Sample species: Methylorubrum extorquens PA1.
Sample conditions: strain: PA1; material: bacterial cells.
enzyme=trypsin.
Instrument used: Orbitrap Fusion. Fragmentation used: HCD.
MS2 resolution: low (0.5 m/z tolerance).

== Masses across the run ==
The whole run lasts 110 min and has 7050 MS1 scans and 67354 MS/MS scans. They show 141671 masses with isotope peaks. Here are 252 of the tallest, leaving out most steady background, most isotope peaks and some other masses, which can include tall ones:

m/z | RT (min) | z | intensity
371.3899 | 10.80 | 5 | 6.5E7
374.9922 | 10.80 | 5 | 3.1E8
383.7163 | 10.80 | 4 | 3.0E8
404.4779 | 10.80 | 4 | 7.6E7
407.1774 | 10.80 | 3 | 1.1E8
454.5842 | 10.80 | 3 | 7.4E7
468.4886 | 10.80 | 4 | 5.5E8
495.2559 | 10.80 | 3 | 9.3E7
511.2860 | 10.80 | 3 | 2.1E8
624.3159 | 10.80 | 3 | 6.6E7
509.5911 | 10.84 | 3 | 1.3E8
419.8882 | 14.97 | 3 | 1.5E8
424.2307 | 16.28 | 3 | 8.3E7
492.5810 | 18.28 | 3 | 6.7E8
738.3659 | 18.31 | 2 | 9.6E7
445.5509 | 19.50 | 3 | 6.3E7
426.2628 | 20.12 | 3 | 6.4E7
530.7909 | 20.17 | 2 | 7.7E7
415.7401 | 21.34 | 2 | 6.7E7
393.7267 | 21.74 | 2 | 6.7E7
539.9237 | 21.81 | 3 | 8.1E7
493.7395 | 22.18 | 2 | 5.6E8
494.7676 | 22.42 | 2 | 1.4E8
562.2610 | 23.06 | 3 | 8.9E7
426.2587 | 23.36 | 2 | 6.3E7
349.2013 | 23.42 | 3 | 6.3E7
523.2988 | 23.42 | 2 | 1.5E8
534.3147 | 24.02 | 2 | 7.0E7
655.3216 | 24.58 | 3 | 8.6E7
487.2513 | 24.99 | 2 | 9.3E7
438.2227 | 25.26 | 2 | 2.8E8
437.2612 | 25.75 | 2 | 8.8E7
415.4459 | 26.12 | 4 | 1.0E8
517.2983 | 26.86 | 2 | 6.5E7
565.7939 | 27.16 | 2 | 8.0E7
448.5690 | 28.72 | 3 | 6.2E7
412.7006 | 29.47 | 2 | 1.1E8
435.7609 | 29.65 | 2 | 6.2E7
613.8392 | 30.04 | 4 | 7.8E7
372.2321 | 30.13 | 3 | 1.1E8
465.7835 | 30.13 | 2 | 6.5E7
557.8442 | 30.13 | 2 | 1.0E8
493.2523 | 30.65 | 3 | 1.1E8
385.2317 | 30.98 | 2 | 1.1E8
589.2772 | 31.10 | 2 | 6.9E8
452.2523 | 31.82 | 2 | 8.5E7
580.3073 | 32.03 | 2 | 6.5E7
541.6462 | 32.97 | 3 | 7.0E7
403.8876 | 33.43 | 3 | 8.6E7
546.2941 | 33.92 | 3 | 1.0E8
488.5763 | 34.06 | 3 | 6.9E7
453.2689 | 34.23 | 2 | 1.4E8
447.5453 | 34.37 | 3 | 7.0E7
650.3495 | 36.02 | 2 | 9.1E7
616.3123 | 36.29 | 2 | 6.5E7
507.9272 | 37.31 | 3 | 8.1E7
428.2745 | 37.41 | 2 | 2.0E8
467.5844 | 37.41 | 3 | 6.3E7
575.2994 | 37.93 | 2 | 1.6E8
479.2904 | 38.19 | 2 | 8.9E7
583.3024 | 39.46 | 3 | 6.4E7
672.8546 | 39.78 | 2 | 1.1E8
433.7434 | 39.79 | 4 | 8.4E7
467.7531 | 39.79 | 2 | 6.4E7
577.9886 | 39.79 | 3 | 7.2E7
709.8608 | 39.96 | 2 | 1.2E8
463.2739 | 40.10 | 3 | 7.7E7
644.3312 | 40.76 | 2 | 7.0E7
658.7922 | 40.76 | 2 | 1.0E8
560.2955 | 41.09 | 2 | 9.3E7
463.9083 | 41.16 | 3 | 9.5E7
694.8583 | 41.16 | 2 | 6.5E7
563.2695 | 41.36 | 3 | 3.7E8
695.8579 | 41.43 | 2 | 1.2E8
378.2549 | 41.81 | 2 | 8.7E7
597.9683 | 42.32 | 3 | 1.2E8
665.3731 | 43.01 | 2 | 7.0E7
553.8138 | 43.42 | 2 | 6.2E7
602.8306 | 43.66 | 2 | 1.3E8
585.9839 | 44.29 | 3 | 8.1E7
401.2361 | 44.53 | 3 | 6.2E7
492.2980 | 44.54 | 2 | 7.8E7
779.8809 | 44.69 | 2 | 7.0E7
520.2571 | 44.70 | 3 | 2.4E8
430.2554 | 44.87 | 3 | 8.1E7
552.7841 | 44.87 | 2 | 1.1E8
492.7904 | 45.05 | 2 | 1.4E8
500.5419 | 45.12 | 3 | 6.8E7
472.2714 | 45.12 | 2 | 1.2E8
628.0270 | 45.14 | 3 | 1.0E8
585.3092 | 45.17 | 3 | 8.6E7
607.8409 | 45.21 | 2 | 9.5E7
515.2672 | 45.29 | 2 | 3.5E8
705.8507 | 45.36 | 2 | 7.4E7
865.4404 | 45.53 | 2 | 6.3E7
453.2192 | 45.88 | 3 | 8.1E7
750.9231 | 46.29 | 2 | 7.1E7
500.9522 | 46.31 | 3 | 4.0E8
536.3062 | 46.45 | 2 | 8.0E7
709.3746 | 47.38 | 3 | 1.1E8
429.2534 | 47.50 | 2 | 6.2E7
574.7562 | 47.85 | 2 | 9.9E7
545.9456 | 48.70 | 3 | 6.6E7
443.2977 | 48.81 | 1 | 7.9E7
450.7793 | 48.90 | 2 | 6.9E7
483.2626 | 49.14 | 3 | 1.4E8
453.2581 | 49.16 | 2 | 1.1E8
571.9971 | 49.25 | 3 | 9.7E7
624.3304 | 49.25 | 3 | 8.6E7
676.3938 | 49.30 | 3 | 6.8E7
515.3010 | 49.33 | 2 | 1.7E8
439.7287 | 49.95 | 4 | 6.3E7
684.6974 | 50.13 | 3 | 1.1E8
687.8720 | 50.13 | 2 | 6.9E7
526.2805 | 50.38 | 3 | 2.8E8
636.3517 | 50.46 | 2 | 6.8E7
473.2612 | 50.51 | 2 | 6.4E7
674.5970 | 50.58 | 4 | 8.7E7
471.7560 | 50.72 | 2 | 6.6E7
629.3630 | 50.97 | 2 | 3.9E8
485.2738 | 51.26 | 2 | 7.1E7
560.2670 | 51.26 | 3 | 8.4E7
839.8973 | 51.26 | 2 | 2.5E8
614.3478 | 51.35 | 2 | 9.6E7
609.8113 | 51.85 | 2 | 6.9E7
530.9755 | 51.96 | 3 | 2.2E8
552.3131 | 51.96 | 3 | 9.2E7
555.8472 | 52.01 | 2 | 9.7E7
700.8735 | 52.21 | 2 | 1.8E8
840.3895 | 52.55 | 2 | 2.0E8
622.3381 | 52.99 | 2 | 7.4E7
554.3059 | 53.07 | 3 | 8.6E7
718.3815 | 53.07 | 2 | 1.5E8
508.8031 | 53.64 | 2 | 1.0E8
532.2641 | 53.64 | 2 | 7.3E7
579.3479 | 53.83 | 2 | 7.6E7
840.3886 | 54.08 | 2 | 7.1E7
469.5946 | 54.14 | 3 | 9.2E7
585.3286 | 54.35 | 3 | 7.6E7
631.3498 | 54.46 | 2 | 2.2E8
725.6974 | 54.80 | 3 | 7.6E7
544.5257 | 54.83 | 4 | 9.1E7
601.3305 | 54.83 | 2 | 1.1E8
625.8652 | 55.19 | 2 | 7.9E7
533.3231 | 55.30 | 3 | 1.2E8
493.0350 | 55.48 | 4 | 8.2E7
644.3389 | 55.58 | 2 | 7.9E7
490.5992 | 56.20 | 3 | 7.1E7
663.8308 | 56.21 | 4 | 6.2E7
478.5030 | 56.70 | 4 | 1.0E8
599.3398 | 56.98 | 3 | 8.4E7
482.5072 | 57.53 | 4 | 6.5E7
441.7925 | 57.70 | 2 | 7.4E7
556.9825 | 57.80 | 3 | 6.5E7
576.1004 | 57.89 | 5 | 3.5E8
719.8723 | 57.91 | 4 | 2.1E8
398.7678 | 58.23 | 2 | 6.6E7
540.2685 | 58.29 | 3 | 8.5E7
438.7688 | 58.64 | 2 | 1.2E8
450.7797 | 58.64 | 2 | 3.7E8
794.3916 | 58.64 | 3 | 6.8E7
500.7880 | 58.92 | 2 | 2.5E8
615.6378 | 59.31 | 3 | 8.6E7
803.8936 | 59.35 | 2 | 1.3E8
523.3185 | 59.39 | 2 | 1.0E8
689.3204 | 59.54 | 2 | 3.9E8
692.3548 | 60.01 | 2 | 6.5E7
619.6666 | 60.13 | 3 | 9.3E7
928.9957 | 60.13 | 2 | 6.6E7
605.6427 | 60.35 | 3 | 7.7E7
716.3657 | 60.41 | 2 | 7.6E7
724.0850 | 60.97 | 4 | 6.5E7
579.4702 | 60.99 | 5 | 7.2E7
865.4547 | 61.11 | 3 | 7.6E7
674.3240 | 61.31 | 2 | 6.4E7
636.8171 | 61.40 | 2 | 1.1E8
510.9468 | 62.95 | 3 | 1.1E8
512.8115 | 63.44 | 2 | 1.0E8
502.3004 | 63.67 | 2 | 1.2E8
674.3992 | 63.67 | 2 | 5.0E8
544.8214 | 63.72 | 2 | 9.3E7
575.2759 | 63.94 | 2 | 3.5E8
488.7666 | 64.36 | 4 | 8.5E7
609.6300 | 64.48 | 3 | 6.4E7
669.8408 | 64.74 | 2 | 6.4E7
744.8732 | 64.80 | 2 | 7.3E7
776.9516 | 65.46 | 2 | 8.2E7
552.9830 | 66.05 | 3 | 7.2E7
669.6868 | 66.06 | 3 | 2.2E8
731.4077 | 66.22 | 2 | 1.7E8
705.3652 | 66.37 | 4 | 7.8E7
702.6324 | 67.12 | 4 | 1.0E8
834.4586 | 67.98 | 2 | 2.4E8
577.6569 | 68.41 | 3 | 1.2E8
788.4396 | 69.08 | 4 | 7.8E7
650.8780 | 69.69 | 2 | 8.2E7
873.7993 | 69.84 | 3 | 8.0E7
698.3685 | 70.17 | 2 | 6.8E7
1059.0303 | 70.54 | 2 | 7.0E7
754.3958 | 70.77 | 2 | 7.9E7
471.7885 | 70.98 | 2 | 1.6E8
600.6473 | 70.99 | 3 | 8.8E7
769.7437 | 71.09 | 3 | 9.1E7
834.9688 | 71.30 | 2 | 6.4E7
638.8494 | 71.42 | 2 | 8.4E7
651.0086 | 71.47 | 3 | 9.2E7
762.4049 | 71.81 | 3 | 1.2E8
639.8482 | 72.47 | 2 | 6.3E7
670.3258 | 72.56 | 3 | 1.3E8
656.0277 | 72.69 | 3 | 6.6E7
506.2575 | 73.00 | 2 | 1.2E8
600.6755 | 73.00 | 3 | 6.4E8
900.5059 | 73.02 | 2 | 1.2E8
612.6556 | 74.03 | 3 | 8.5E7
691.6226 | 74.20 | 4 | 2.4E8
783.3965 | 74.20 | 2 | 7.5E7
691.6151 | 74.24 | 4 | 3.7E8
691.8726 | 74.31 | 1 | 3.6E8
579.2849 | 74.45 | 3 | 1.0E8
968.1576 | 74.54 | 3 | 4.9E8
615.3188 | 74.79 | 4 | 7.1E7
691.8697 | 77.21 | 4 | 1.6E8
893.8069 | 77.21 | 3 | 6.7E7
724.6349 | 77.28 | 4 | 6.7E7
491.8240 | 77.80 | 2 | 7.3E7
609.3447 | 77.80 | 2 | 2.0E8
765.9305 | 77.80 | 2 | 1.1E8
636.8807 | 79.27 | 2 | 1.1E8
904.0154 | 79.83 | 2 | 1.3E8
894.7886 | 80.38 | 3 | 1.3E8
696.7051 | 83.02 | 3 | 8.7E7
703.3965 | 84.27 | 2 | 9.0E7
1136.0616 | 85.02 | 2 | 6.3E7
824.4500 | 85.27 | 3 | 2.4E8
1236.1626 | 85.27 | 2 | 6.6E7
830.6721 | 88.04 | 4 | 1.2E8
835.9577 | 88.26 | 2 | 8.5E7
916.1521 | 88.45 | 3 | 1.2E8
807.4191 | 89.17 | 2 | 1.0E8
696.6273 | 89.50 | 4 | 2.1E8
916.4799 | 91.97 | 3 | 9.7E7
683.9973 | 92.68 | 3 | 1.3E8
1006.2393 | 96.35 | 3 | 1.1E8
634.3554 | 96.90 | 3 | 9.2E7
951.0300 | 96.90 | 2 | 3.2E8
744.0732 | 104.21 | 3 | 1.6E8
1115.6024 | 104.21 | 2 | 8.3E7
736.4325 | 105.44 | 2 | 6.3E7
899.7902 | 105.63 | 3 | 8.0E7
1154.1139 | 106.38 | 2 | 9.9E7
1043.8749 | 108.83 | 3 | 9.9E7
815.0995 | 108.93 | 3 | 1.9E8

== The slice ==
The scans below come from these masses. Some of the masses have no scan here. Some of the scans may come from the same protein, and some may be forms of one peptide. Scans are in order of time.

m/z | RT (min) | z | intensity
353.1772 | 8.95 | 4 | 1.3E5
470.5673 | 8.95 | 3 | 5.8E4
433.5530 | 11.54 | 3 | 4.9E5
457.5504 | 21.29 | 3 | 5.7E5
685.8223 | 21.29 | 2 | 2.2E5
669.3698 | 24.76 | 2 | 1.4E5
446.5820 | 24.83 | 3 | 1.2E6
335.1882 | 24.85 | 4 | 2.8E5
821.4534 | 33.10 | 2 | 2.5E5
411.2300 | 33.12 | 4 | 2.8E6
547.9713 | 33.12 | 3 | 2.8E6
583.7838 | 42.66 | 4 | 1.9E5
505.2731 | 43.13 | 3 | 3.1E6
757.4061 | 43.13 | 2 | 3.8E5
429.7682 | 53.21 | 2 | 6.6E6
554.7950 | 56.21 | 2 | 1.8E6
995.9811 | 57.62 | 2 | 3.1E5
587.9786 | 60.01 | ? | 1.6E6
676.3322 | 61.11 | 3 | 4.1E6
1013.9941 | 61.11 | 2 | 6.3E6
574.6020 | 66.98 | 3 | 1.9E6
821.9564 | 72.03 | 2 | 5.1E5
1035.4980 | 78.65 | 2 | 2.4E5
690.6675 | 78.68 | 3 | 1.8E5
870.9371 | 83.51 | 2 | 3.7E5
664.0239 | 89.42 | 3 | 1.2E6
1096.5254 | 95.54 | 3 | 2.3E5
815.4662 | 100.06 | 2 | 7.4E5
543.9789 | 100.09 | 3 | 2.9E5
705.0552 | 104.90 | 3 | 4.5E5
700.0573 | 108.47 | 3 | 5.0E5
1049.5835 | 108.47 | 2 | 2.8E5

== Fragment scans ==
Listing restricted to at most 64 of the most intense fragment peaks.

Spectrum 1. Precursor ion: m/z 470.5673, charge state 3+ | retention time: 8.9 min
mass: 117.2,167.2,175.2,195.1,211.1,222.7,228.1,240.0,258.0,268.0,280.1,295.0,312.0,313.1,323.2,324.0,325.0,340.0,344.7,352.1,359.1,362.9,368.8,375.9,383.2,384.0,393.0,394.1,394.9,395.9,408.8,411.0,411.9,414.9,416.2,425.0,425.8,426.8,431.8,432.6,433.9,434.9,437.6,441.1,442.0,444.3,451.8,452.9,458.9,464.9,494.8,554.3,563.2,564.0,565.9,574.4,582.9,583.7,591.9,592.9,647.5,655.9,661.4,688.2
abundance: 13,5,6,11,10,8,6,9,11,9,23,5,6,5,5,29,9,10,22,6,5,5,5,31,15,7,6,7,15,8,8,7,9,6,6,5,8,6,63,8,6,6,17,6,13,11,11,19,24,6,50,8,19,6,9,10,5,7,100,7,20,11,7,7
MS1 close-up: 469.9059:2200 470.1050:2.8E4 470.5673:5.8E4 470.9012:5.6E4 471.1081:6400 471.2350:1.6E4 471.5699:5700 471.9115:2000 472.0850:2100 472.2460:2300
Matched peaks:
* 175.2 = y1 +R
* 444.3 = y3 +RL
* 280.1 = y4^2+ +D
* 688.2 = y5 +E
* 344.7 = y5^2+
* 494.8 = y9^2+
* 563.2 = y10^2+ +H
* 375.9 = y10^3+
* 591.9 = y11^2+ +G
* 655.9 = y12^2+ +Q
* 228.1 = b2 +VQ
* 431.8 = y12-H2O^3+
* 211.1 = b2-NH3
Potential peptides:
1. VQGHGAGDEDRLR | 99%
Source protein: 3-methyl-2-oxobutanoate hydroxymethyltransferase (panB, A9W3L5, Methylorubrum extorquens)

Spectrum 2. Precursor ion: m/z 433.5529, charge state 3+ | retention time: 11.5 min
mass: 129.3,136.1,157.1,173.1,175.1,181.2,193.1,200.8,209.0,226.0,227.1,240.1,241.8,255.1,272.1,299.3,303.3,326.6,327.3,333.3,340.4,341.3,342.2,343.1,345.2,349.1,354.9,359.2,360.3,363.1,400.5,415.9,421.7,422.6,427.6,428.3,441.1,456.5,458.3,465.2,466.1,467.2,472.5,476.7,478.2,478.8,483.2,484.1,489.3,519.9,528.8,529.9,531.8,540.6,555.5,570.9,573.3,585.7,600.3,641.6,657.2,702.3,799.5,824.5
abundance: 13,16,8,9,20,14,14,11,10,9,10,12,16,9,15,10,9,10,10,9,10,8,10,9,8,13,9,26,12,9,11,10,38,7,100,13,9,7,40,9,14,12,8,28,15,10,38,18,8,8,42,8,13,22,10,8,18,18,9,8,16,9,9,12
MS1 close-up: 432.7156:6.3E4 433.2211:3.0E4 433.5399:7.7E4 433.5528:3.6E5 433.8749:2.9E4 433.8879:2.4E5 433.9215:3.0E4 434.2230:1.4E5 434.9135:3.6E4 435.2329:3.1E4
Matched peaks:
* 175.1 = y1 +R
* 272.1 = y2 +P
* 359.2 = y3 +S
* 458.3 = y4 +V
* 573.3 = y5 +D
* 702.3 = y6 +E
* 799.5 = y7 +P
* 478.2 = y8^2+ +R
* 528.8 = y9^2+ +T
* 299.3 = b5^2+
* 157.1 = y1-H2O
* 342.2 = y3-NH3
* 519.9 = y9-H2O^2+
* 483.2 = b4-NH3
* 427.6 = prec-H2O^3+
Potential peptides:
1. QNTRPEDVSPR | 99%
Source protein: Uncharacterized protein (KEC54_09160, A0AAX3WMQ6, Methylorubrum extorquens)

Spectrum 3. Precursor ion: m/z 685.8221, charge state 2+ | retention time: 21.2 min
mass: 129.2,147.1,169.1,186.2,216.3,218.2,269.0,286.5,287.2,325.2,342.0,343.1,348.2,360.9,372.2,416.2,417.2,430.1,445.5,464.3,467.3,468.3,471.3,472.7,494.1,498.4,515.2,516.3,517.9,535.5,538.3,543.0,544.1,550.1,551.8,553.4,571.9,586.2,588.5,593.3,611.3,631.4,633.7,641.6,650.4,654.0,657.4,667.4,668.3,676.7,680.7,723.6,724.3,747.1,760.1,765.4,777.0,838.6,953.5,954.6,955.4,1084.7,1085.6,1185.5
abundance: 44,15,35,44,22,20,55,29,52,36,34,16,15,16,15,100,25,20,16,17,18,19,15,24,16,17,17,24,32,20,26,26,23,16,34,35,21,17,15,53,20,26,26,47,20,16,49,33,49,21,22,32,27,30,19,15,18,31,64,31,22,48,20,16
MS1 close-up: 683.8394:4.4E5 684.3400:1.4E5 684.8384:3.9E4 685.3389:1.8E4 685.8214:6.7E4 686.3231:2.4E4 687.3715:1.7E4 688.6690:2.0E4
Matched peaks:
* 147.1 = y1 +K
* 218.2 = y2 +A
* 416.2 = y4 +PT
* 553.4 = y5 +H
* 723.6 = y7 +GL
* 838.6 = y8 +D
* 953.5 = y9 +D
* 1084.7 = y10 +M
* 543.0 = y10^2+
* 1185.5 = y11 +T
* 593.3 = y11^2+
* 650.4 = y12^2+ +N
* 186.2 = b2 +AN
* 287.2 = b3 +T
* 129.2 = y1-H2O
* 535.5 = y5-H2O
* 169.1 = b2-NH3
* 515.2 = b5-H2O
* 516.3 = b5-NH3
* 417.2 = y4 isotope
* 954.6 = y9 isotope
* 1085.6 = y10 isotope
Potential peptides:
1. ANTMDDGLHPTAK | 99%
Source protein: Putative acyl-CoA thioesterase (TesA-like) (TK0001_1483, A0A2N9AL51, Methylorubrum extorquens)

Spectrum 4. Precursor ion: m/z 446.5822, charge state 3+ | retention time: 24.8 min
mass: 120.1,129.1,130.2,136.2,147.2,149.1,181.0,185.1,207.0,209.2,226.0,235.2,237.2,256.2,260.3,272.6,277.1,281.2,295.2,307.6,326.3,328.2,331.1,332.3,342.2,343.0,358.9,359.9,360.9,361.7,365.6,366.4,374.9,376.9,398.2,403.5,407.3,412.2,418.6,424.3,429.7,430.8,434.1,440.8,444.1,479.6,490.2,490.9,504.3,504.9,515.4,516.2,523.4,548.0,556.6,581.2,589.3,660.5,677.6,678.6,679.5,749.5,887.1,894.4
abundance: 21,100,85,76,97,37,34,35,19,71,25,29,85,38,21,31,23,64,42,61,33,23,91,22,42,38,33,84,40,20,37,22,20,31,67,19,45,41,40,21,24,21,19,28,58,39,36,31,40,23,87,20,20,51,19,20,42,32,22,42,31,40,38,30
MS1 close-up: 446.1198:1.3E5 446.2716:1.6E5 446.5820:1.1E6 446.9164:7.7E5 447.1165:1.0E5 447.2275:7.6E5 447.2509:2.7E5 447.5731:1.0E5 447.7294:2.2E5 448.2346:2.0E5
Matched peaks:
* 147.2 = y1 +K
* 260.3 = y2 +L
* 515.4 = y5 +ALA
* 678.6 = y6 +Y
* 749.5 = y7 +A
* 444.1 = y8^2+ +H
* 479.6 = y9^2+ +A
* 548.0 = y10^2+ +H
* 589.3 = b6
* 295.2 = b6^2+
* 412.2 = b8^2+ +AY
* 894.4 = b9 +A
* 504.3 = b10^2+ +L
* 129.1 = y1-H2O
* 424.3 = a5
* 331.1 = y3 or b7^2+
* 440.8 = prec-H2O^3+
* 136.2 = Imm-Y
* 516.2 = y5 isotope
Potential peptides:
1. GSVHAHAYALALK | 99%
Source protein: Manganese catalase (cat, A0A1S1P8D3, Methylorubrum extorquens)

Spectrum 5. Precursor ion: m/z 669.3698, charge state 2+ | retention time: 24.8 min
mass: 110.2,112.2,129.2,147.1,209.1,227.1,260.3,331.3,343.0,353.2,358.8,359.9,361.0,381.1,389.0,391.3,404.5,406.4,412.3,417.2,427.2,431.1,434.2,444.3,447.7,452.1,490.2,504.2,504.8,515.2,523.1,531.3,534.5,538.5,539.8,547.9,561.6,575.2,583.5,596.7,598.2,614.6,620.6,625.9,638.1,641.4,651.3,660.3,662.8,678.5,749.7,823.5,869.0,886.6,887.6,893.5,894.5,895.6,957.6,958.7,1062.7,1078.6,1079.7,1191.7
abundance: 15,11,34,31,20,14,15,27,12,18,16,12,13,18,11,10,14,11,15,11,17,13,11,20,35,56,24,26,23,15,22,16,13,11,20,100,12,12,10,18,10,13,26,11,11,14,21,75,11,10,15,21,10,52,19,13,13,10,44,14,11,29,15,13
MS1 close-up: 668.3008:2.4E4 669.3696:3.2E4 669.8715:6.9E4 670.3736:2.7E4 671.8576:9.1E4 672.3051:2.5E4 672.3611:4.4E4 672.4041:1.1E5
The same neutral mass as scan 4, at another charge and at about the same time. The peaks in common include that scan's y1, y2, y5, y6 and y10^2+.
Matched peaks:
* 147.1 = y1 +K
* 260.3 = y2 +L
* 331.3 = y3 +A
* 444.3 = y4 +L
* 515.2 = y5 +A
* 678.5 = y6 +Y
* 886.6 = y8 +HA
* 957.6 = y9 +A
* 547.9 = y10^2+ +H
* 381.1 = b4
* 452.1 = b5 +A
* 823.5 = b8 +HAY
* 447.7 = b9^2+ +A
* 1078.6 = b11 +LA
* 1191.7 = b12 +L
* 129.2 = y1-H2O
* 434.2 = b5-H2O
* 353.2 = a4
* 110.2 = Imm-H
* 887.6 = y8 isotope
* 958.7 = y9 isotope
* 1079.7 = b11 isotope
Potential peptides:
1. GSVHAHAYALALK | 99%
Source protein: Manganese catalase (cat, A0A1S1P8D3, Methylorubrum extorquens)

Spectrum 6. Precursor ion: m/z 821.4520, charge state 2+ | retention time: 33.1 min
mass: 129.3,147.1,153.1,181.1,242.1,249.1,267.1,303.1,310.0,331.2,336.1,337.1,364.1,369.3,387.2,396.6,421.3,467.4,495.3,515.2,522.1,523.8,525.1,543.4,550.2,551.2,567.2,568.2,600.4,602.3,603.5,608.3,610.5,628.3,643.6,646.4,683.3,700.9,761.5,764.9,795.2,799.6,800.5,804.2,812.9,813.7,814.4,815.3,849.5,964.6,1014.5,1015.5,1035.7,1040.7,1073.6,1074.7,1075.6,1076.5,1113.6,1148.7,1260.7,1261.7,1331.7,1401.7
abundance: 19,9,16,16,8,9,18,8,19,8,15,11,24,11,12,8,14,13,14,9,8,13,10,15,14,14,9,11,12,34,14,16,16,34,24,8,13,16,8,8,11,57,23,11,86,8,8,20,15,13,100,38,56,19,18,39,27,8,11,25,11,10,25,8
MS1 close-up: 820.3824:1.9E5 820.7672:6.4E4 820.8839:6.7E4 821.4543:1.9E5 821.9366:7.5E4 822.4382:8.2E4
Matched peaks:
* 147.1 = y1 +K
* 303.1 = y2 +R
* 602.3 = y5 +PSD
* 1014.5 = y9
* 1113.6 = y10 +V
* 700.9 = y13^2+ +GET
* 764.9 = y14^2+ +K
* 242.1 = b2 +LK
* 628.3 = b6
* 1040.7 = b10
* 129.3 = y1-H2O
* 610.5 = b6-H2O
* 600.4 = a6
* 812.9 = prec-H2O^2+
* 603.5 = y5 isotope
* 1015.5 = y9 isotope
Potential peptides:
1. LKGETVPMAIPSDRK | 99%
Source protein: Septum site-determining protein MinD (minD, A0A1S1P9K6, Methylorubrum extorquens)

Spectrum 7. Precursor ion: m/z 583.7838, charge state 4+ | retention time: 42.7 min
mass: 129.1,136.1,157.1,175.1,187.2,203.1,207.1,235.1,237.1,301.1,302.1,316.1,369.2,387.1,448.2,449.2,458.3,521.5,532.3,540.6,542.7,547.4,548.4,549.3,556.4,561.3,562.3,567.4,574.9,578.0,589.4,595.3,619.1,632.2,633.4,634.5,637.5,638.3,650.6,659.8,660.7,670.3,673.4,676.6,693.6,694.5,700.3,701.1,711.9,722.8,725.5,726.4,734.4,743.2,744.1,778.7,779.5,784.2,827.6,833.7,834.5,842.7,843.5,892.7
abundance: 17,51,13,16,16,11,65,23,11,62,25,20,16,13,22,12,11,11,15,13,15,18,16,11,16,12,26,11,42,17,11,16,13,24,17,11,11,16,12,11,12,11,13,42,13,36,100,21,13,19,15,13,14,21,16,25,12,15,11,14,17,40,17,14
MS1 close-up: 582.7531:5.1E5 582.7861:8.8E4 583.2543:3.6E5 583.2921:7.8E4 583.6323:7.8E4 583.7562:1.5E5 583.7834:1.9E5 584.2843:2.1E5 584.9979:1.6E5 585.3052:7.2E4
Matched peaks:
* 175.1 = y1 +R
* 369.2 = y3 +PP
* 532.3 = y4 +Y
* 827.6 = y7 +GHT
* 778.7 = y14^2+
* 842.7 = y15^2+ +Q
* 676.6 = y18^3+ +DEV
* 700.3 = y19^3+ +A
* 235.1 = b2 +AY
* 157.1 = y1-H2O
* 207.1 = a2
* 136.1 = Imm-Y
Potential peptides:
1. AYADEVQAGRFPAEGHTYPPR | 99%
Source protein: 3-methyl-2-oxobutanoate hydroxymethyltransferase (panB, A9W3L5, Methylorubrum extorquens)

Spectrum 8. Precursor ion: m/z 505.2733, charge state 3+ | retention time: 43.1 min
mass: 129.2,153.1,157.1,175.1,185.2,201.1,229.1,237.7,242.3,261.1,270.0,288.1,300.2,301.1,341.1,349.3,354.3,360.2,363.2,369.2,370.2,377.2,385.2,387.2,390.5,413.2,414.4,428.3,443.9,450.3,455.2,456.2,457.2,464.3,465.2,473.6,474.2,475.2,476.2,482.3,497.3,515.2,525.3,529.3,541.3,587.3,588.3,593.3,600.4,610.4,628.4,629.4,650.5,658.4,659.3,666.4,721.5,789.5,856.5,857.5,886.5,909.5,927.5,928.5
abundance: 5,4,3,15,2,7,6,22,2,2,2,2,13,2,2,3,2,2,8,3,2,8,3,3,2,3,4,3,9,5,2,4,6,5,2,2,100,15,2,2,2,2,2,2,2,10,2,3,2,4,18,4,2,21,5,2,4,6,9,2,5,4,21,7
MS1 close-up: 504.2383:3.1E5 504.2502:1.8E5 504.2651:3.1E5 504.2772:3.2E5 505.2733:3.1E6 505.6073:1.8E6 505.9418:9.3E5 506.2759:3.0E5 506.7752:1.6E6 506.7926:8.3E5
Relative to scan 6, this peptide measures about 128.09 Da lighter. Recurring here: that scan's b6. Shifted by that mass: that scan's y2 to 175.1 (y1 here), y5 to 474.2 (y4 here), y9 to 886.5 (y8 here).
Matched peaks:
* 175.1 = y1 +R
* 377.2 = y3 +SD
* 474.2 = y4 +P
* 237.7 = y4^2+
* 587.3 = y5 +I
* 658.4 = y6 +A
* 789.5 = y7 +M
* 886.5 = y8 +P
* 443.9 = y8^2+
* 428.3 = b4
* 529.3 = b5 +T
* 628.4 = b6 +V
* 363.2 = b7^2+ +P
* 856.5 = b8 +M
* 927.5 = b9 +A
* 464.3 = b9^2+
* 157.1 = y1-H2O
* 360.2 = y3-NH3
* 457.2 = y4-NH3
* 610.4 = b6-H2O
* 909.5 = b9-H2O
* 475.2 = y4 isotope
* 588.3 = y5 isotope
* 629.4 = b6 isotope
* 659.3 = y6 isotope
* 857.5 = b8 isotope
* 928.5 = b9 isotope
Potential peptides:
1. LKGETVPMAIPSDR | 99%
Source protein: Septum site-determining protein MinD (minD, A0A1S1P9K6, Methylorubrum extorquens)

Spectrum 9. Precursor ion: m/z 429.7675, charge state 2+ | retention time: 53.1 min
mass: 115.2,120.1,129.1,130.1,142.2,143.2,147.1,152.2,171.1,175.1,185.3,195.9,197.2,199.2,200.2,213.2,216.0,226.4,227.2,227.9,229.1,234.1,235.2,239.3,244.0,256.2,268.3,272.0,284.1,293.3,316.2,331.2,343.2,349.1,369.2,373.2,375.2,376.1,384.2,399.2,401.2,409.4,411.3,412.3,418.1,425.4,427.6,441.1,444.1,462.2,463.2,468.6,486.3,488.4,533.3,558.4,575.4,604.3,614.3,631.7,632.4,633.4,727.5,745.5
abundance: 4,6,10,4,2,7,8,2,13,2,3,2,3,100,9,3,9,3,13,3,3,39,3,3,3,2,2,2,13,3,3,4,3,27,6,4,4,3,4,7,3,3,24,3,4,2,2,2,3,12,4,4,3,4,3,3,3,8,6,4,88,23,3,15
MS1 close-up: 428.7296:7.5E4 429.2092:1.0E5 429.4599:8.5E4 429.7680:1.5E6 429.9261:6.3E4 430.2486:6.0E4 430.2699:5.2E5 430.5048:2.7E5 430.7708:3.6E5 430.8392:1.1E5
Matched peaks:
* 147.1 = y1 +K
* 234.1 = y2 +S
* 349.1 = y3 +D
* 462.2 = y4 +L
* 575.4 = y5 +L
* 632.4 = y6 +G
* 745.5 = y7 +I
* 227.2 = b2 +II
* 284.1 = b3 +G
* 129.1 = y1-H2O
* 216.0 = y2-H2O
* 614.3 = y6-H2O
* 727.5 = y7-H2O
* 199.2 = a2
* 256.2 = a3
* 463.2 = y4 isotope
* 633.4 = y6 isotope
Potential peptides:
1. IIGLLDSK | 99%
Source protein: Septum site-determining protein MinD (minD, A0A1S1P9K6, Methylorubrum extorquens)

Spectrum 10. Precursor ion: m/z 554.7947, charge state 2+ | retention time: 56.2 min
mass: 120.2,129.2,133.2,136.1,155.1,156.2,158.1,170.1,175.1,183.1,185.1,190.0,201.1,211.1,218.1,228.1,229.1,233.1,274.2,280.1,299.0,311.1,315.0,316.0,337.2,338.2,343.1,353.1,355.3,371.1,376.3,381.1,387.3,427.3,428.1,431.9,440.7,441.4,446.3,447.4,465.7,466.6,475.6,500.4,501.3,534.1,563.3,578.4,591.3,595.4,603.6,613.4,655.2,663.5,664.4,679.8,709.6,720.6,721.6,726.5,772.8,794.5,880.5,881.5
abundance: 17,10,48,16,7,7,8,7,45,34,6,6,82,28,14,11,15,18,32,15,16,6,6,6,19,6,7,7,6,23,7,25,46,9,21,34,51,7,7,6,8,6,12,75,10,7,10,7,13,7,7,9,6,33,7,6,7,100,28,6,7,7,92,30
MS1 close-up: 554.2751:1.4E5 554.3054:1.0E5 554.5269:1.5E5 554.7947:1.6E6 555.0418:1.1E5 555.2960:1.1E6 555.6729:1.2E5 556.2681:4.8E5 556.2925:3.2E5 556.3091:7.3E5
Matched peaks:
* 175.1 = y1 +R
* 274.2 = y2 +V
* 387.3 = y3 +L
* 500.4 = y4 +L
* 663.5 = y5 +Y
* 720.6 = y6 +G
* 880.5 = y7 +C[Carbamidomethyl]
* 440.7 = y7^2+
* 229.1 = b2 +EV
* 446.3 = b4 +C[Carbamidomethyl]G
* 158.1 = y1-NH3
* 211.1 = b2-H2O
* 371.1 = b3-H2O
* 428.1 = b4-H2O
* 591.3 = b5-H2O
* 201.1 = a2
* 136.1 = Imm-Y
* 501.3 = y4 isotope
* 664.4 = y5 isotope
* 721.6 = y6 isotope
* 881.5 = y7 isotope
Potential peptides:
1. EVC[Carbamidomethyl]GYLLVR | 99%
Source protein: Manganese catalase (cat, A0A1S1P8D3, Methylorubrum extorquens)

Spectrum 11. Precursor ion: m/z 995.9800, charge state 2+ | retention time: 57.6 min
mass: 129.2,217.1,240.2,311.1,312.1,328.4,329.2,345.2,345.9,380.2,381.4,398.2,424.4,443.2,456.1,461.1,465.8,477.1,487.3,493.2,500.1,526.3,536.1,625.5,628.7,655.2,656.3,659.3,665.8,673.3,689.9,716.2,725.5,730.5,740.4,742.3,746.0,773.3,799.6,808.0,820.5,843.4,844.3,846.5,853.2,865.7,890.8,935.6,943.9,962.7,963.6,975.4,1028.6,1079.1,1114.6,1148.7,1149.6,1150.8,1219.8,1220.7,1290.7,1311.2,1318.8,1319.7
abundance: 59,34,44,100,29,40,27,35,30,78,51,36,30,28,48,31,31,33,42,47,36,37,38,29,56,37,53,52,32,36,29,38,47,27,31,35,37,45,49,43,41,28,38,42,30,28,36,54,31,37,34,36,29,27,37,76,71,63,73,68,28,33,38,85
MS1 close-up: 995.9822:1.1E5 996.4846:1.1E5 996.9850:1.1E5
Matched peaks:
* 345.2 = y3 +VVK
* 742.3 = y7
* 799.6 = y8 +G
* 962.7 = y9 +Y
* 1148.7 = y11 +GE
* 1219.8 = y12 +A
* 1318.8 = y13 +V
* 673.3 = b6
* 843.4 = b8 +VA
* 129.2 = y1-H2O
* 240.2 = b2-H2O
* 656.3 = b6-NH3
* 1220.7 = y12 isotope
Potential peptides:
1. EQAC[Carbamidomethyl]LAVAGEYGPEGNVVK | 90%
Source protein: Uncharacterized protein (KEC54_09160, A0AAX3WMQ6, Methylorubrum extorquens)

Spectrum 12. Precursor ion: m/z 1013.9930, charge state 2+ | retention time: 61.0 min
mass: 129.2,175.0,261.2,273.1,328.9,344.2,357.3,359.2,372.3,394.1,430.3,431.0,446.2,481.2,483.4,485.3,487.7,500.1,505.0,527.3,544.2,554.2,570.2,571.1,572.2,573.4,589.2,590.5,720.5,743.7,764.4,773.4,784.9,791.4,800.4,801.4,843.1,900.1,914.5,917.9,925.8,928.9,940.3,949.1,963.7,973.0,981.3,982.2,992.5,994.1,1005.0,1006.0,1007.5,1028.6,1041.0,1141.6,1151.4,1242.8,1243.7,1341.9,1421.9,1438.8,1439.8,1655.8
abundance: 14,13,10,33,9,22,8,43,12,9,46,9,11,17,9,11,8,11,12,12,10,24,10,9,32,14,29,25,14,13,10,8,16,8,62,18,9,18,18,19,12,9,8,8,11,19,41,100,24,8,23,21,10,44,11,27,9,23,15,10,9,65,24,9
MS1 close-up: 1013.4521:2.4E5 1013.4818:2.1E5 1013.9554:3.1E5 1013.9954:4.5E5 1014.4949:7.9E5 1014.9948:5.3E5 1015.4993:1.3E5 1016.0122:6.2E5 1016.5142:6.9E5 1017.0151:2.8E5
Matched peaks:
* 175.0 = y1 +R
* 359.2 = y3 +PS
* 430.3 = y4 +A
* 800.4 = y7 +PLC[Carbamidomethyl]
* 914.5 = y8 +N
* 1028.6 = y9 +N
* 1141.6 = y10 +L
* 1242.8 = y11 +T
* 1341.9 = y12 +V
* 1438.8 = y13 +P
* 1655.8 = y15 +GC[Carbamidomethyl]
* 273.1 = b3 +ASN
* 372.3 = b4 +V
* 589.2 = b6 +GC[Carbamidomethyl]
* 572.2 = b6-NH3
* 344.2 = a4
* 1005.0 = prec-H2O^2+
* 573.4 = b6-NH3 isotope
* 801.4 = y7 isotope
* 1243.7 = y11 isotope
* 1439.8 = y13 isotope
Potential peptides:
1. ASNVGC[Carbamidomethyl]PVTLNNPLC[Carbamidomethyl]APSR | 99%
Source protein: Septum site-determining protein MinD (minD, A0A1S1P9K6, Methylorubrum extorquens)

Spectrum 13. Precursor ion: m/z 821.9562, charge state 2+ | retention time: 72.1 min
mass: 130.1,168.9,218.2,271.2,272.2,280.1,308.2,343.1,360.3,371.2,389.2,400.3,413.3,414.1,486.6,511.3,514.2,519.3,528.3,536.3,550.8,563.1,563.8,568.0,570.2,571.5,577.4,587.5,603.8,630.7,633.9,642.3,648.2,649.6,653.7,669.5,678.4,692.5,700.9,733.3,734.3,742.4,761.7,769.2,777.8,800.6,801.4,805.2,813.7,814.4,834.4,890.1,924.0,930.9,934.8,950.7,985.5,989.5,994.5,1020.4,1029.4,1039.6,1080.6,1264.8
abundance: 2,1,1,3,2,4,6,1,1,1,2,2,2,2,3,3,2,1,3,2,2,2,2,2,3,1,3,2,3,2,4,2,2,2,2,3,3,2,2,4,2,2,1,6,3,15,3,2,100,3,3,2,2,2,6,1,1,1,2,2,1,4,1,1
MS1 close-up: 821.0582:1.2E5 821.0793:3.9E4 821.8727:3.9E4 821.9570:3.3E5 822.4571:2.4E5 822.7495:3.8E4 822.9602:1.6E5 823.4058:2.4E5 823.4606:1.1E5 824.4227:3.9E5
Matched peaks: none made
Potential peptides: no peptide assigned

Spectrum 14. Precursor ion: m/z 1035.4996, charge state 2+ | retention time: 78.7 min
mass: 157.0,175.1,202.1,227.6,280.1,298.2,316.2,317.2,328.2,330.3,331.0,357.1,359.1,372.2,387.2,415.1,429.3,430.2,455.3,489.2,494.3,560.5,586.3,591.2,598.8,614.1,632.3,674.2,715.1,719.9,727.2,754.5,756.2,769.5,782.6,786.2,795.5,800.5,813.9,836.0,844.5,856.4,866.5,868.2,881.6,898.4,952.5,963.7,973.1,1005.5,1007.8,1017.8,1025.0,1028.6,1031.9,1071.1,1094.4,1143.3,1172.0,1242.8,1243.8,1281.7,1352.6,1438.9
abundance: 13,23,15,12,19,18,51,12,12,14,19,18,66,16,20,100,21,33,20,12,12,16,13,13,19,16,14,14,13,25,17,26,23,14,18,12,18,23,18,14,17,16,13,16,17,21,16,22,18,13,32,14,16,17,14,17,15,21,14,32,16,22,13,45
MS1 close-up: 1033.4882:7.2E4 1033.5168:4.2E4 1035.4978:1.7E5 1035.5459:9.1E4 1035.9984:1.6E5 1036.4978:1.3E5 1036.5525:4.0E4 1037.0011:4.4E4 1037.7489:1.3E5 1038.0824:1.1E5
Against scan 12, the neutral mass is about 43.01 Da heavier. The peaks in common include that scan's y1, y3, y4, y7, y9, y11 and y13. Moved by the same mass: scan 12's b3 to 316.2, b4 to 415.1, b6 to 632.3.
Matched peaks:
* 175.1 = y1 +R
* 359.1 = y3 +PS
* 430.2 = y4 +A
* 800.5 = y7 +PLC[Carbamidomethyl]
* 1028.6 = y9 +NN
* 1242.8 = y11 +TL
* 1438.9 = y13 +PV
* 719.9 = y13^2+
* 202.1 = b2 +[Carbamyl]-AS
* 316.2 = b3 +N
* 415.1 = b4 +V
* 632.3 = b6 +GC[Carbamidomethyl]
* 157.0 = y1-H2O
* 298.2 = b3-H2O
* 455.3 = b5-NH3
* 387.2 = a4
* 1243.8 = y11 isotope
Potential peptides:
1. [Carbamyl]-ASNVGC[Carbamidomethyl]PVTLNNPLC[Carbamidomethyl]APSR | 90%
Source protein: Septum site-determining protein MinD (minD, A0A1S1P9K6, Methylorubrum extorquens)

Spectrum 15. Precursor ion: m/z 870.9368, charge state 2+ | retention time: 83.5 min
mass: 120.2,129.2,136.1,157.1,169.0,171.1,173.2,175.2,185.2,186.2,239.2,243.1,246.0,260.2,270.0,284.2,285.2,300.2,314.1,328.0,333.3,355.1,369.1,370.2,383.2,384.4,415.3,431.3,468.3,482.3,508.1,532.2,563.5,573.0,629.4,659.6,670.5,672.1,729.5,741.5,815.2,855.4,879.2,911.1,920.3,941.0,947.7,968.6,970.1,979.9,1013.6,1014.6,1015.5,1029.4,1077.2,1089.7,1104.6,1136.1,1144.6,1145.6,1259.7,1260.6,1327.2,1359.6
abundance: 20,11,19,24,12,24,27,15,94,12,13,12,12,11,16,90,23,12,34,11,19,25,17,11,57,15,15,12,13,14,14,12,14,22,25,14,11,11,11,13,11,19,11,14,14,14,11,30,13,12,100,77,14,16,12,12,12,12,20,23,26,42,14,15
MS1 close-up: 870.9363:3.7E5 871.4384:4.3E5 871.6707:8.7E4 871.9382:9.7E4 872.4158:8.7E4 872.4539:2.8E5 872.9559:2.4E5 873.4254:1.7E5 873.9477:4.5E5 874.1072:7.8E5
Matched peaks:
* 175.2 = y1 +R
* 333.3 = y3 +AS
* 1013.6 = y9
* 1144.6 = y10 +M
* 573.0 = y10^2+
* 1259.7 = y11 +D
* 729.5 = y13^2+ +VV
* 185.2 = b2 +AL
* 284.2 = b3 +V
* 383.2 = b4 +V
* 482.3 = b5 +V
* 157.1 = a2 or y1-H2O
* 120.2 = Imm-F
* 136.1 = Imm-Y
* 384.4 = b4 isotope
* 1014.6 = y9 isotope
Potential peptides:
1. ALVVVDMPFGSYEASR | 99%
Source protein: 3-methyl-2-oxobutanoate hydroxymethyltransferase (panB, A9W3L5, Methylorubrum extorquens)

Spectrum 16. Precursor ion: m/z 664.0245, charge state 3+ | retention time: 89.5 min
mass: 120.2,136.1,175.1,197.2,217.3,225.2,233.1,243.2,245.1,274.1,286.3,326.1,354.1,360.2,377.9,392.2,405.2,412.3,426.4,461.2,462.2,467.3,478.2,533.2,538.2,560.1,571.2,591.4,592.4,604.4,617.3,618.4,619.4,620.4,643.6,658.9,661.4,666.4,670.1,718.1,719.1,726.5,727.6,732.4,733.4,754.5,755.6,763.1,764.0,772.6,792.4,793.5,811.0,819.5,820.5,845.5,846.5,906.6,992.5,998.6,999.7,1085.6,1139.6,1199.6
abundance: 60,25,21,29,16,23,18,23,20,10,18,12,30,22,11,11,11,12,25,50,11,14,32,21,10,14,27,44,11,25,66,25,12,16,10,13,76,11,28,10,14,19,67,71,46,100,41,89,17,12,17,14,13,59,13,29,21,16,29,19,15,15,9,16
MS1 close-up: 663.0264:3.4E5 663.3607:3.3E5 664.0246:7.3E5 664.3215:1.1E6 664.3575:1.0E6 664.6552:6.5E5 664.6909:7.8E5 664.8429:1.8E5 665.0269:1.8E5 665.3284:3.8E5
Matched peaks:
* 175.1 = y1 +R
* 360.2 = y3 +GQ
* 461.2 = y4 +T
* 617.3 = y6 +GV
* 732.4 = y7 +D
* 845.5 = y8 +L
* 992.5 = y9 +F
* 1139.6 = y10 +F
* 478.2 = b5
* 591.4 = b6 +L
* 754.5 = b7 +Y
* 377.9 = b7^2+
* 426.4 = b8^2+ +P
* 998.6 = b9 +F
* 726.5 = a7
* 120.2 = Imm-F
* 136.1 = Imm-Y
* 462.2 = y4 isotope
* 592.4 = b6 isotope
* 618.4 = y6 isotope
* 755.6 = b7 isotope
* 999.7 = b9 isotope
Potential peptides:
1. AHGLVLYPFFLDGVTGQR | 99%
Source protein: Putative acyl-CoA thioesterase (TesA-like) (TK0001_1483, A0A2N9AL51, Methylorubrum extorquens)

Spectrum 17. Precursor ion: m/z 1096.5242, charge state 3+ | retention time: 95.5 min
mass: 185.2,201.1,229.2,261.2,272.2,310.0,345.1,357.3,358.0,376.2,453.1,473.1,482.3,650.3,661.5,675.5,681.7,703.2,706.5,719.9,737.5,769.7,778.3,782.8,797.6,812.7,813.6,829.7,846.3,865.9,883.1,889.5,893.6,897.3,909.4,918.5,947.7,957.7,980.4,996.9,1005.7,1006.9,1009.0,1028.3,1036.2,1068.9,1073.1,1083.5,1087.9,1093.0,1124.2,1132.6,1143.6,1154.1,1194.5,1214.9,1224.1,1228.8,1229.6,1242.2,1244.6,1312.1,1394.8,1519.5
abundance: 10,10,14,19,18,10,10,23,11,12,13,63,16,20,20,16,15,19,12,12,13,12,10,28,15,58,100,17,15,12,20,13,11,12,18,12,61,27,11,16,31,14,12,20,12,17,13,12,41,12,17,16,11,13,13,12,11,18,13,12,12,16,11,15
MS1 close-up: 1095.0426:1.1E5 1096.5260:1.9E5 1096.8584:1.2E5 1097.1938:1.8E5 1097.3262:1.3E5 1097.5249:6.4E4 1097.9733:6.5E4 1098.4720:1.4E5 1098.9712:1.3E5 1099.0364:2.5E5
Matched peaks:
* 261.2 = y3 +GGK
* 376.2 = y4 +D
* 473.1 = y5 +P
* 661.5 = y7 +GM
* 889.5 = y9 +VE
* 1244.6 = y12 +LEI
* 812.7 = y16^2+
* 947.7 = y19^2+ +PGD
* 229.2 = b2 +DI
* 357.3 = b4 +AG
* 1394.8 = b13
* 1143.6 = b22^2+
* 201.1 = a2
* 272.2 = a3
Potential peptides:
1. DIAGIWNSSEHALPGDPPGELEIVEGMPDGGK | 90%
Source protein: Manganese catalase (cat, A0A1S1P8D3, Methylorubrum extorquens)

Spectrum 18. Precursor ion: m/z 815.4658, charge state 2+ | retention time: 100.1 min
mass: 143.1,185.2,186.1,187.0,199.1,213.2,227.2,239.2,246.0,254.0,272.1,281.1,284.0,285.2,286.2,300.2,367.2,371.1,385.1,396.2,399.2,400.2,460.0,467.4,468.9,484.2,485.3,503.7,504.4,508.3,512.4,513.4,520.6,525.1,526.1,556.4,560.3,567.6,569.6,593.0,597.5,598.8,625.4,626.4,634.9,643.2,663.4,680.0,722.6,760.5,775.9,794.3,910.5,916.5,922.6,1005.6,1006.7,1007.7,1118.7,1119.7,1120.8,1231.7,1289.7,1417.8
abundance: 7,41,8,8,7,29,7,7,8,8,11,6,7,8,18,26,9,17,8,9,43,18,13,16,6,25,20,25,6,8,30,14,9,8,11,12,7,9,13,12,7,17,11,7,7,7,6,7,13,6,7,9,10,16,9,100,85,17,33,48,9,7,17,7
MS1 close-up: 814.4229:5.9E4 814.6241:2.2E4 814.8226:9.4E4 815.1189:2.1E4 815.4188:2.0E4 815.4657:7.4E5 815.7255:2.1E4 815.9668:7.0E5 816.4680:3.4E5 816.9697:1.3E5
Matched peaks:
* 1005.6 = y9
* 1118.7 = y10 +L
* 1231.7 = y11 +I
* 1417.8 = y13 +EG
* 213.2 = b2 +IV
* 399.2 = b4 +EG
* 512.4 = b5 +I
* 625.4 = b6 +L
* 185.2 = a2
* 597.5 = a6
* 722.6 = b7 or y6
Potential peptides:
1. IVEGILPSVETFLGR | 90%
Source protein: Putative acyl-CoA thioesterase (TesA-like) (TK0001_1483, A0A2N9AL51, Methylorubrum extorquens)

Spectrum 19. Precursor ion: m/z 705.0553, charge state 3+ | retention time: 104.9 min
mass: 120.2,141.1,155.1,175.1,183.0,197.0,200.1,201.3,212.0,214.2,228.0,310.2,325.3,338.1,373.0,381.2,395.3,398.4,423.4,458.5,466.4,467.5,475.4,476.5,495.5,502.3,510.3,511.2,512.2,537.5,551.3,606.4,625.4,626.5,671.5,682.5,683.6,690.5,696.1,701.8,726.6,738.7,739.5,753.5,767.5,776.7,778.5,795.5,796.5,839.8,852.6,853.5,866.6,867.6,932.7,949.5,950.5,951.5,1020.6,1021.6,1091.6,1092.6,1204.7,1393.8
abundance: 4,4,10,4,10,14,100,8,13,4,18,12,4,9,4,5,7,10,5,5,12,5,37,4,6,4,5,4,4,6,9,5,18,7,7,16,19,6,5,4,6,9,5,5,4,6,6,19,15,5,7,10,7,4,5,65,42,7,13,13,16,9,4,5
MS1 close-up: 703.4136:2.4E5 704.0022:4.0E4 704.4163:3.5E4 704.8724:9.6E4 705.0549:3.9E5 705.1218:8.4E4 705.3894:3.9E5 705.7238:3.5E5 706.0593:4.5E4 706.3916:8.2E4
Matched peaks:
* 175.1 = y1 +R
* 338.1 = y2 +Y
* 625.4 = y5 +GTE
* 738.7 = y6 +L
* 852.6 = y7 +N
* 949.5 = y8 +P
* 475.4 = y8^2+
* 1020.6 = y9 +A
* 1091.6 = y10 +A
* 1204.7 = y11 +L
* 228.0 = b2 +NI
* 325.3 = b3 +P
* 537.5 = b5 +VL
* 778.5 = b8 +LAG
* 551.3 = y4-NH3
* 200.1 = a2
* 626.5 = y5 isotope
* 950.5 = y8 isotope
* 1092.6 = y10 isotope
Potential peptides:
1. NIPVLLAGMLAAPNLGTEYR | 99%
Source protein: Putative acyl-CoA thioesterase (TesA-like) (TK0001_1483, A0A2N9AL51, Methylorubrum extorquens)

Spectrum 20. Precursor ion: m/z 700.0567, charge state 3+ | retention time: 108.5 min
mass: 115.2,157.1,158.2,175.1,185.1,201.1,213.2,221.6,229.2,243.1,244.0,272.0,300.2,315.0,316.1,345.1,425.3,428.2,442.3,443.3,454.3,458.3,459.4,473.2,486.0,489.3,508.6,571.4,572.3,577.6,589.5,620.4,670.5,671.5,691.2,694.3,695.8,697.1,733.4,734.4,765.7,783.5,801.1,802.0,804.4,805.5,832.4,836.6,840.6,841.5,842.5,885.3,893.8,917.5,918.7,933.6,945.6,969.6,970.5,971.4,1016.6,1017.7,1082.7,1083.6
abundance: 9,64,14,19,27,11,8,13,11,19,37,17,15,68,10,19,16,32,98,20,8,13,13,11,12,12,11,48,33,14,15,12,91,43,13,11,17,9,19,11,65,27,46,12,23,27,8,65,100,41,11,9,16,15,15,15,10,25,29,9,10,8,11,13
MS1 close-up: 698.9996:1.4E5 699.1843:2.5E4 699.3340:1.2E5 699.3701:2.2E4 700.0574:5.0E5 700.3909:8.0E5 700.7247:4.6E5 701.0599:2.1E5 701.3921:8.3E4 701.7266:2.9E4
Matched peaks:
* 175.1 = y1 +R
* 442.3 = y4 +PVA
* 571.4 = y5 +E
* 670.5 = y6 +V
* 783.5 = y7 +I
* 840.6 = y8 +G
* 969.6 = y9 +E
* 1082.7 = y10 +L
* 185.1 = b2 +AI
* 458.3 = b5 +SDA
* 733.4 = b8 +GAF
* 804.4 = b9 +A
* 917.5 = b10 +I
* 1016.6 = b11 +V
* 229.2 = y2-NH3
* 425.3 = y4-NH3
* 157.1 = y1-H2O or a2
* 694.3 = prec-H2O^3+
* 443.3 = y4 isotope
* 671.5 = y6 isotope
* 734.4 = b8 isotope
* 841.5 = y8 isotope
* 1017.7 = b11 isotope
Potential peptides:
1. AISDAGAFAIVLEGIVEPVAR | 99%
Source protein: 3-methyl-2-oxobutanoate hydroxymethyltransferase (panB, A9W3L5, Methylorubrum extorquens)

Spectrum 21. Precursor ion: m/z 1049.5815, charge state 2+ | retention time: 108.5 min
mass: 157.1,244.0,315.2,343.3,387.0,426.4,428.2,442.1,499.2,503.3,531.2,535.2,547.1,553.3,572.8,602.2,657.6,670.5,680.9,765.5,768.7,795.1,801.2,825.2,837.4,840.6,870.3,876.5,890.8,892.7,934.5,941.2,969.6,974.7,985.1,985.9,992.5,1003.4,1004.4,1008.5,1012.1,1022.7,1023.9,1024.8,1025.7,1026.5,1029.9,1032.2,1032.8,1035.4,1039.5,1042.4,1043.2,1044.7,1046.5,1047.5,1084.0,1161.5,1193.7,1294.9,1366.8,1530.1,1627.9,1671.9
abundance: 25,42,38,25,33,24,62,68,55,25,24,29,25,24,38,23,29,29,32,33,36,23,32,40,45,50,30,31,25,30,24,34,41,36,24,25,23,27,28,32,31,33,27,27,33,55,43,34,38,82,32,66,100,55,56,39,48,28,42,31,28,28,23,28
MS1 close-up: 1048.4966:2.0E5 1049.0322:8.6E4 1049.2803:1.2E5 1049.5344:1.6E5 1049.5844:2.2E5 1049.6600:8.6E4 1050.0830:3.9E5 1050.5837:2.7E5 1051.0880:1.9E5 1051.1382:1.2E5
The same neutral mass as scan 20, in a different charge state and at about the same time. Recurring here: that scan's y4, y6, y8 and y9.
Matched peaks:
* 442.1 = y4
* 670.5 = y6 +VE
* 840.6 = y8 +GI
* 969.6 = y9 +E
* 1294.9 = y12 +IVL
* 387.0 = b4
* 553.3 = y5-H2O
* 244.0 = a3
* 157.1 = a2 or y1-H2O
Potential peptides:
1. AISDAGAFAIVLEGIVEPVAR | 90%
Source protein: 3-methyl-2-oxobutanoate hydroxymethyltransferase (panB, A9W3L5, Methylorubrum extorquens)

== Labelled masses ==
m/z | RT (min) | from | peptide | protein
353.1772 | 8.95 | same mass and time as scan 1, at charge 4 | VQGHGAGDEDRLR | panB
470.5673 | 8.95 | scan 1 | VQGHGAGDEDRLR | panB
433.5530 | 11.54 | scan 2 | QNTRPEDVSPR | Uncharacterized protein (A0AAX3WMQ6)
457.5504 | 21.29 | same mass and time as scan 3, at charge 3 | ANTMDDGLHPTAK | Putative acyl-CoA thioesterase (TesA-like) (A0A2N9AL51)
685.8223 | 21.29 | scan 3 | ANTMDDGLHPTAK | Putative acyl-CoA thioesterase (TesA-like) (A0A2N9AL51)
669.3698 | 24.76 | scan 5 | GSVHAHAYALALK | cat
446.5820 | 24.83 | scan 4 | GSVHAHAYALALK | cat
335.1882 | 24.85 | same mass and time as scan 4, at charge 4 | GSVHAHAYALALK | cat
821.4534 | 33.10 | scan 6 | LKGETVPMAIPSDRK | minD
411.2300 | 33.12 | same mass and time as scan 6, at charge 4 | LKGETVPMAIPSDRK | minD
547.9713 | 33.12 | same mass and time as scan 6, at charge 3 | LKGETVPMAIPSDRK | minD
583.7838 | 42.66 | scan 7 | AYADEVQAGRFPAEGHTYPPR | panB
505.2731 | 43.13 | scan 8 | LKGETVPMAIPSDR | minD
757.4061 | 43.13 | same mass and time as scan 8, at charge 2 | LKGETVPMAIPSDR | minD
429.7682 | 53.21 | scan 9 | IIGLLDSK | minD
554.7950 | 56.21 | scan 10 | EVC[Carbamidomethyl]GYLLVR | cat
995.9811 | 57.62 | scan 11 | EQAC[Carbamidomethyl]LAVAGEYGPEGNVVK | Uncharacterized protein (A0AAX3WMQ6)
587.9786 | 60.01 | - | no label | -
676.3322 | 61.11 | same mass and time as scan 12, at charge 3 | ASNVGC[Carbamidomethyl]PVTLNNPLC[Carbamidomethyl]APSR | minD
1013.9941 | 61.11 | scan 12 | ASNVGC[Carbamidomethyl]PVTLNNPLC[Carbamidomethyl]APSR | minD
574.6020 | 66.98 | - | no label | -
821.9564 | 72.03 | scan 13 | no label | -
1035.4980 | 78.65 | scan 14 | [Carbamyl]-ASNVGC[Carbamidomethyl]PVTLNNPLC[Carbamidomethyl]APSR | minD
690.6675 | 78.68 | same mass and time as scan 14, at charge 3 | [Carbamyl]-ASNVGC[Carbamidomethyl]PVTLNNPLC[Carbamidomethyl]APSR | minD
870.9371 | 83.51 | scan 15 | ALVVVDMPFGSYEASR | panB
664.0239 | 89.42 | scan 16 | AHGLVLYPFFLDGVTGQR | Putative acyl-CoA thioesterase (TesA-like) (A0A2N9AL51)
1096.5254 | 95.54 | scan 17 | DIAGIWNSSEHALPGDPPGELEIVEGMPDGGK | cat
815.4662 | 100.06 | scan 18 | IVEGILPSVETFLGR | Putative acyl-CoA thioesterase (TesA-like) (A0A2N9AL51)
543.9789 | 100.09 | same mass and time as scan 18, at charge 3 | IVEGILPSVETFLGR | Putative acyl-CoA thioesterase (TesA-like) (A0A2N9AL51)
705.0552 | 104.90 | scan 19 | NIPVLLAGMLAAPNLGTEYR | Putative acyl-CoA thioesterase (TesA-like) (A0A2N9AL51)
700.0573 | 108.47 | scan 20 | AISDAGAFAIVLEGIVEPVAR | panB
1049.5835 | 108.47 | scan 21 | AISDAGAFAIVLEGIVEPVAR | panB

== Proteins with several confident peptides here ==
- Scans 1, 7, 15, 20 and 21: 4 peptides of 3-methyl-2-oxobutanoate hydroxymethyltransferase (panB, A9W3L5, Methylorubrum extorquens). These scans cover residues 84-99, 159-171, 176-196 and 254-274 of its 274 residues.
- Scans 2 and 11: 2 peptides of Uncharacterized protein (KEC54_09160, A0AAX3WMQ6, Methylorubrum extorquens). These scans cover residues 92-102 and 125-143 of its 165 residues.
- Scans 3, 16, 18 and 19: 4 peptides of Putative acyl-CoA thioesterase (TesA-like) (TK0001_1483, A0A2N9AL51, Methylorubrum extorquens). These scans cover residues 126-145, 158-188 and 193-207 of its 216 residues.
- Scans 4, 5, 10 and 17: 3 peptides of Manganese catalase (cat, A0A1S1P8D3, Methylorubrum extorquens). These scans cover residues 177-198 and 244-275 of its 307 residues.
- Scans 6, 8, 9, 12 and 14: 4 peptides of Septum site-determining protein MinD (minD, A0A1S1P9K6, Methylorubrum extorquens). These scans cover residues 155-162, 218-236 and 245-259 of its 271 residues.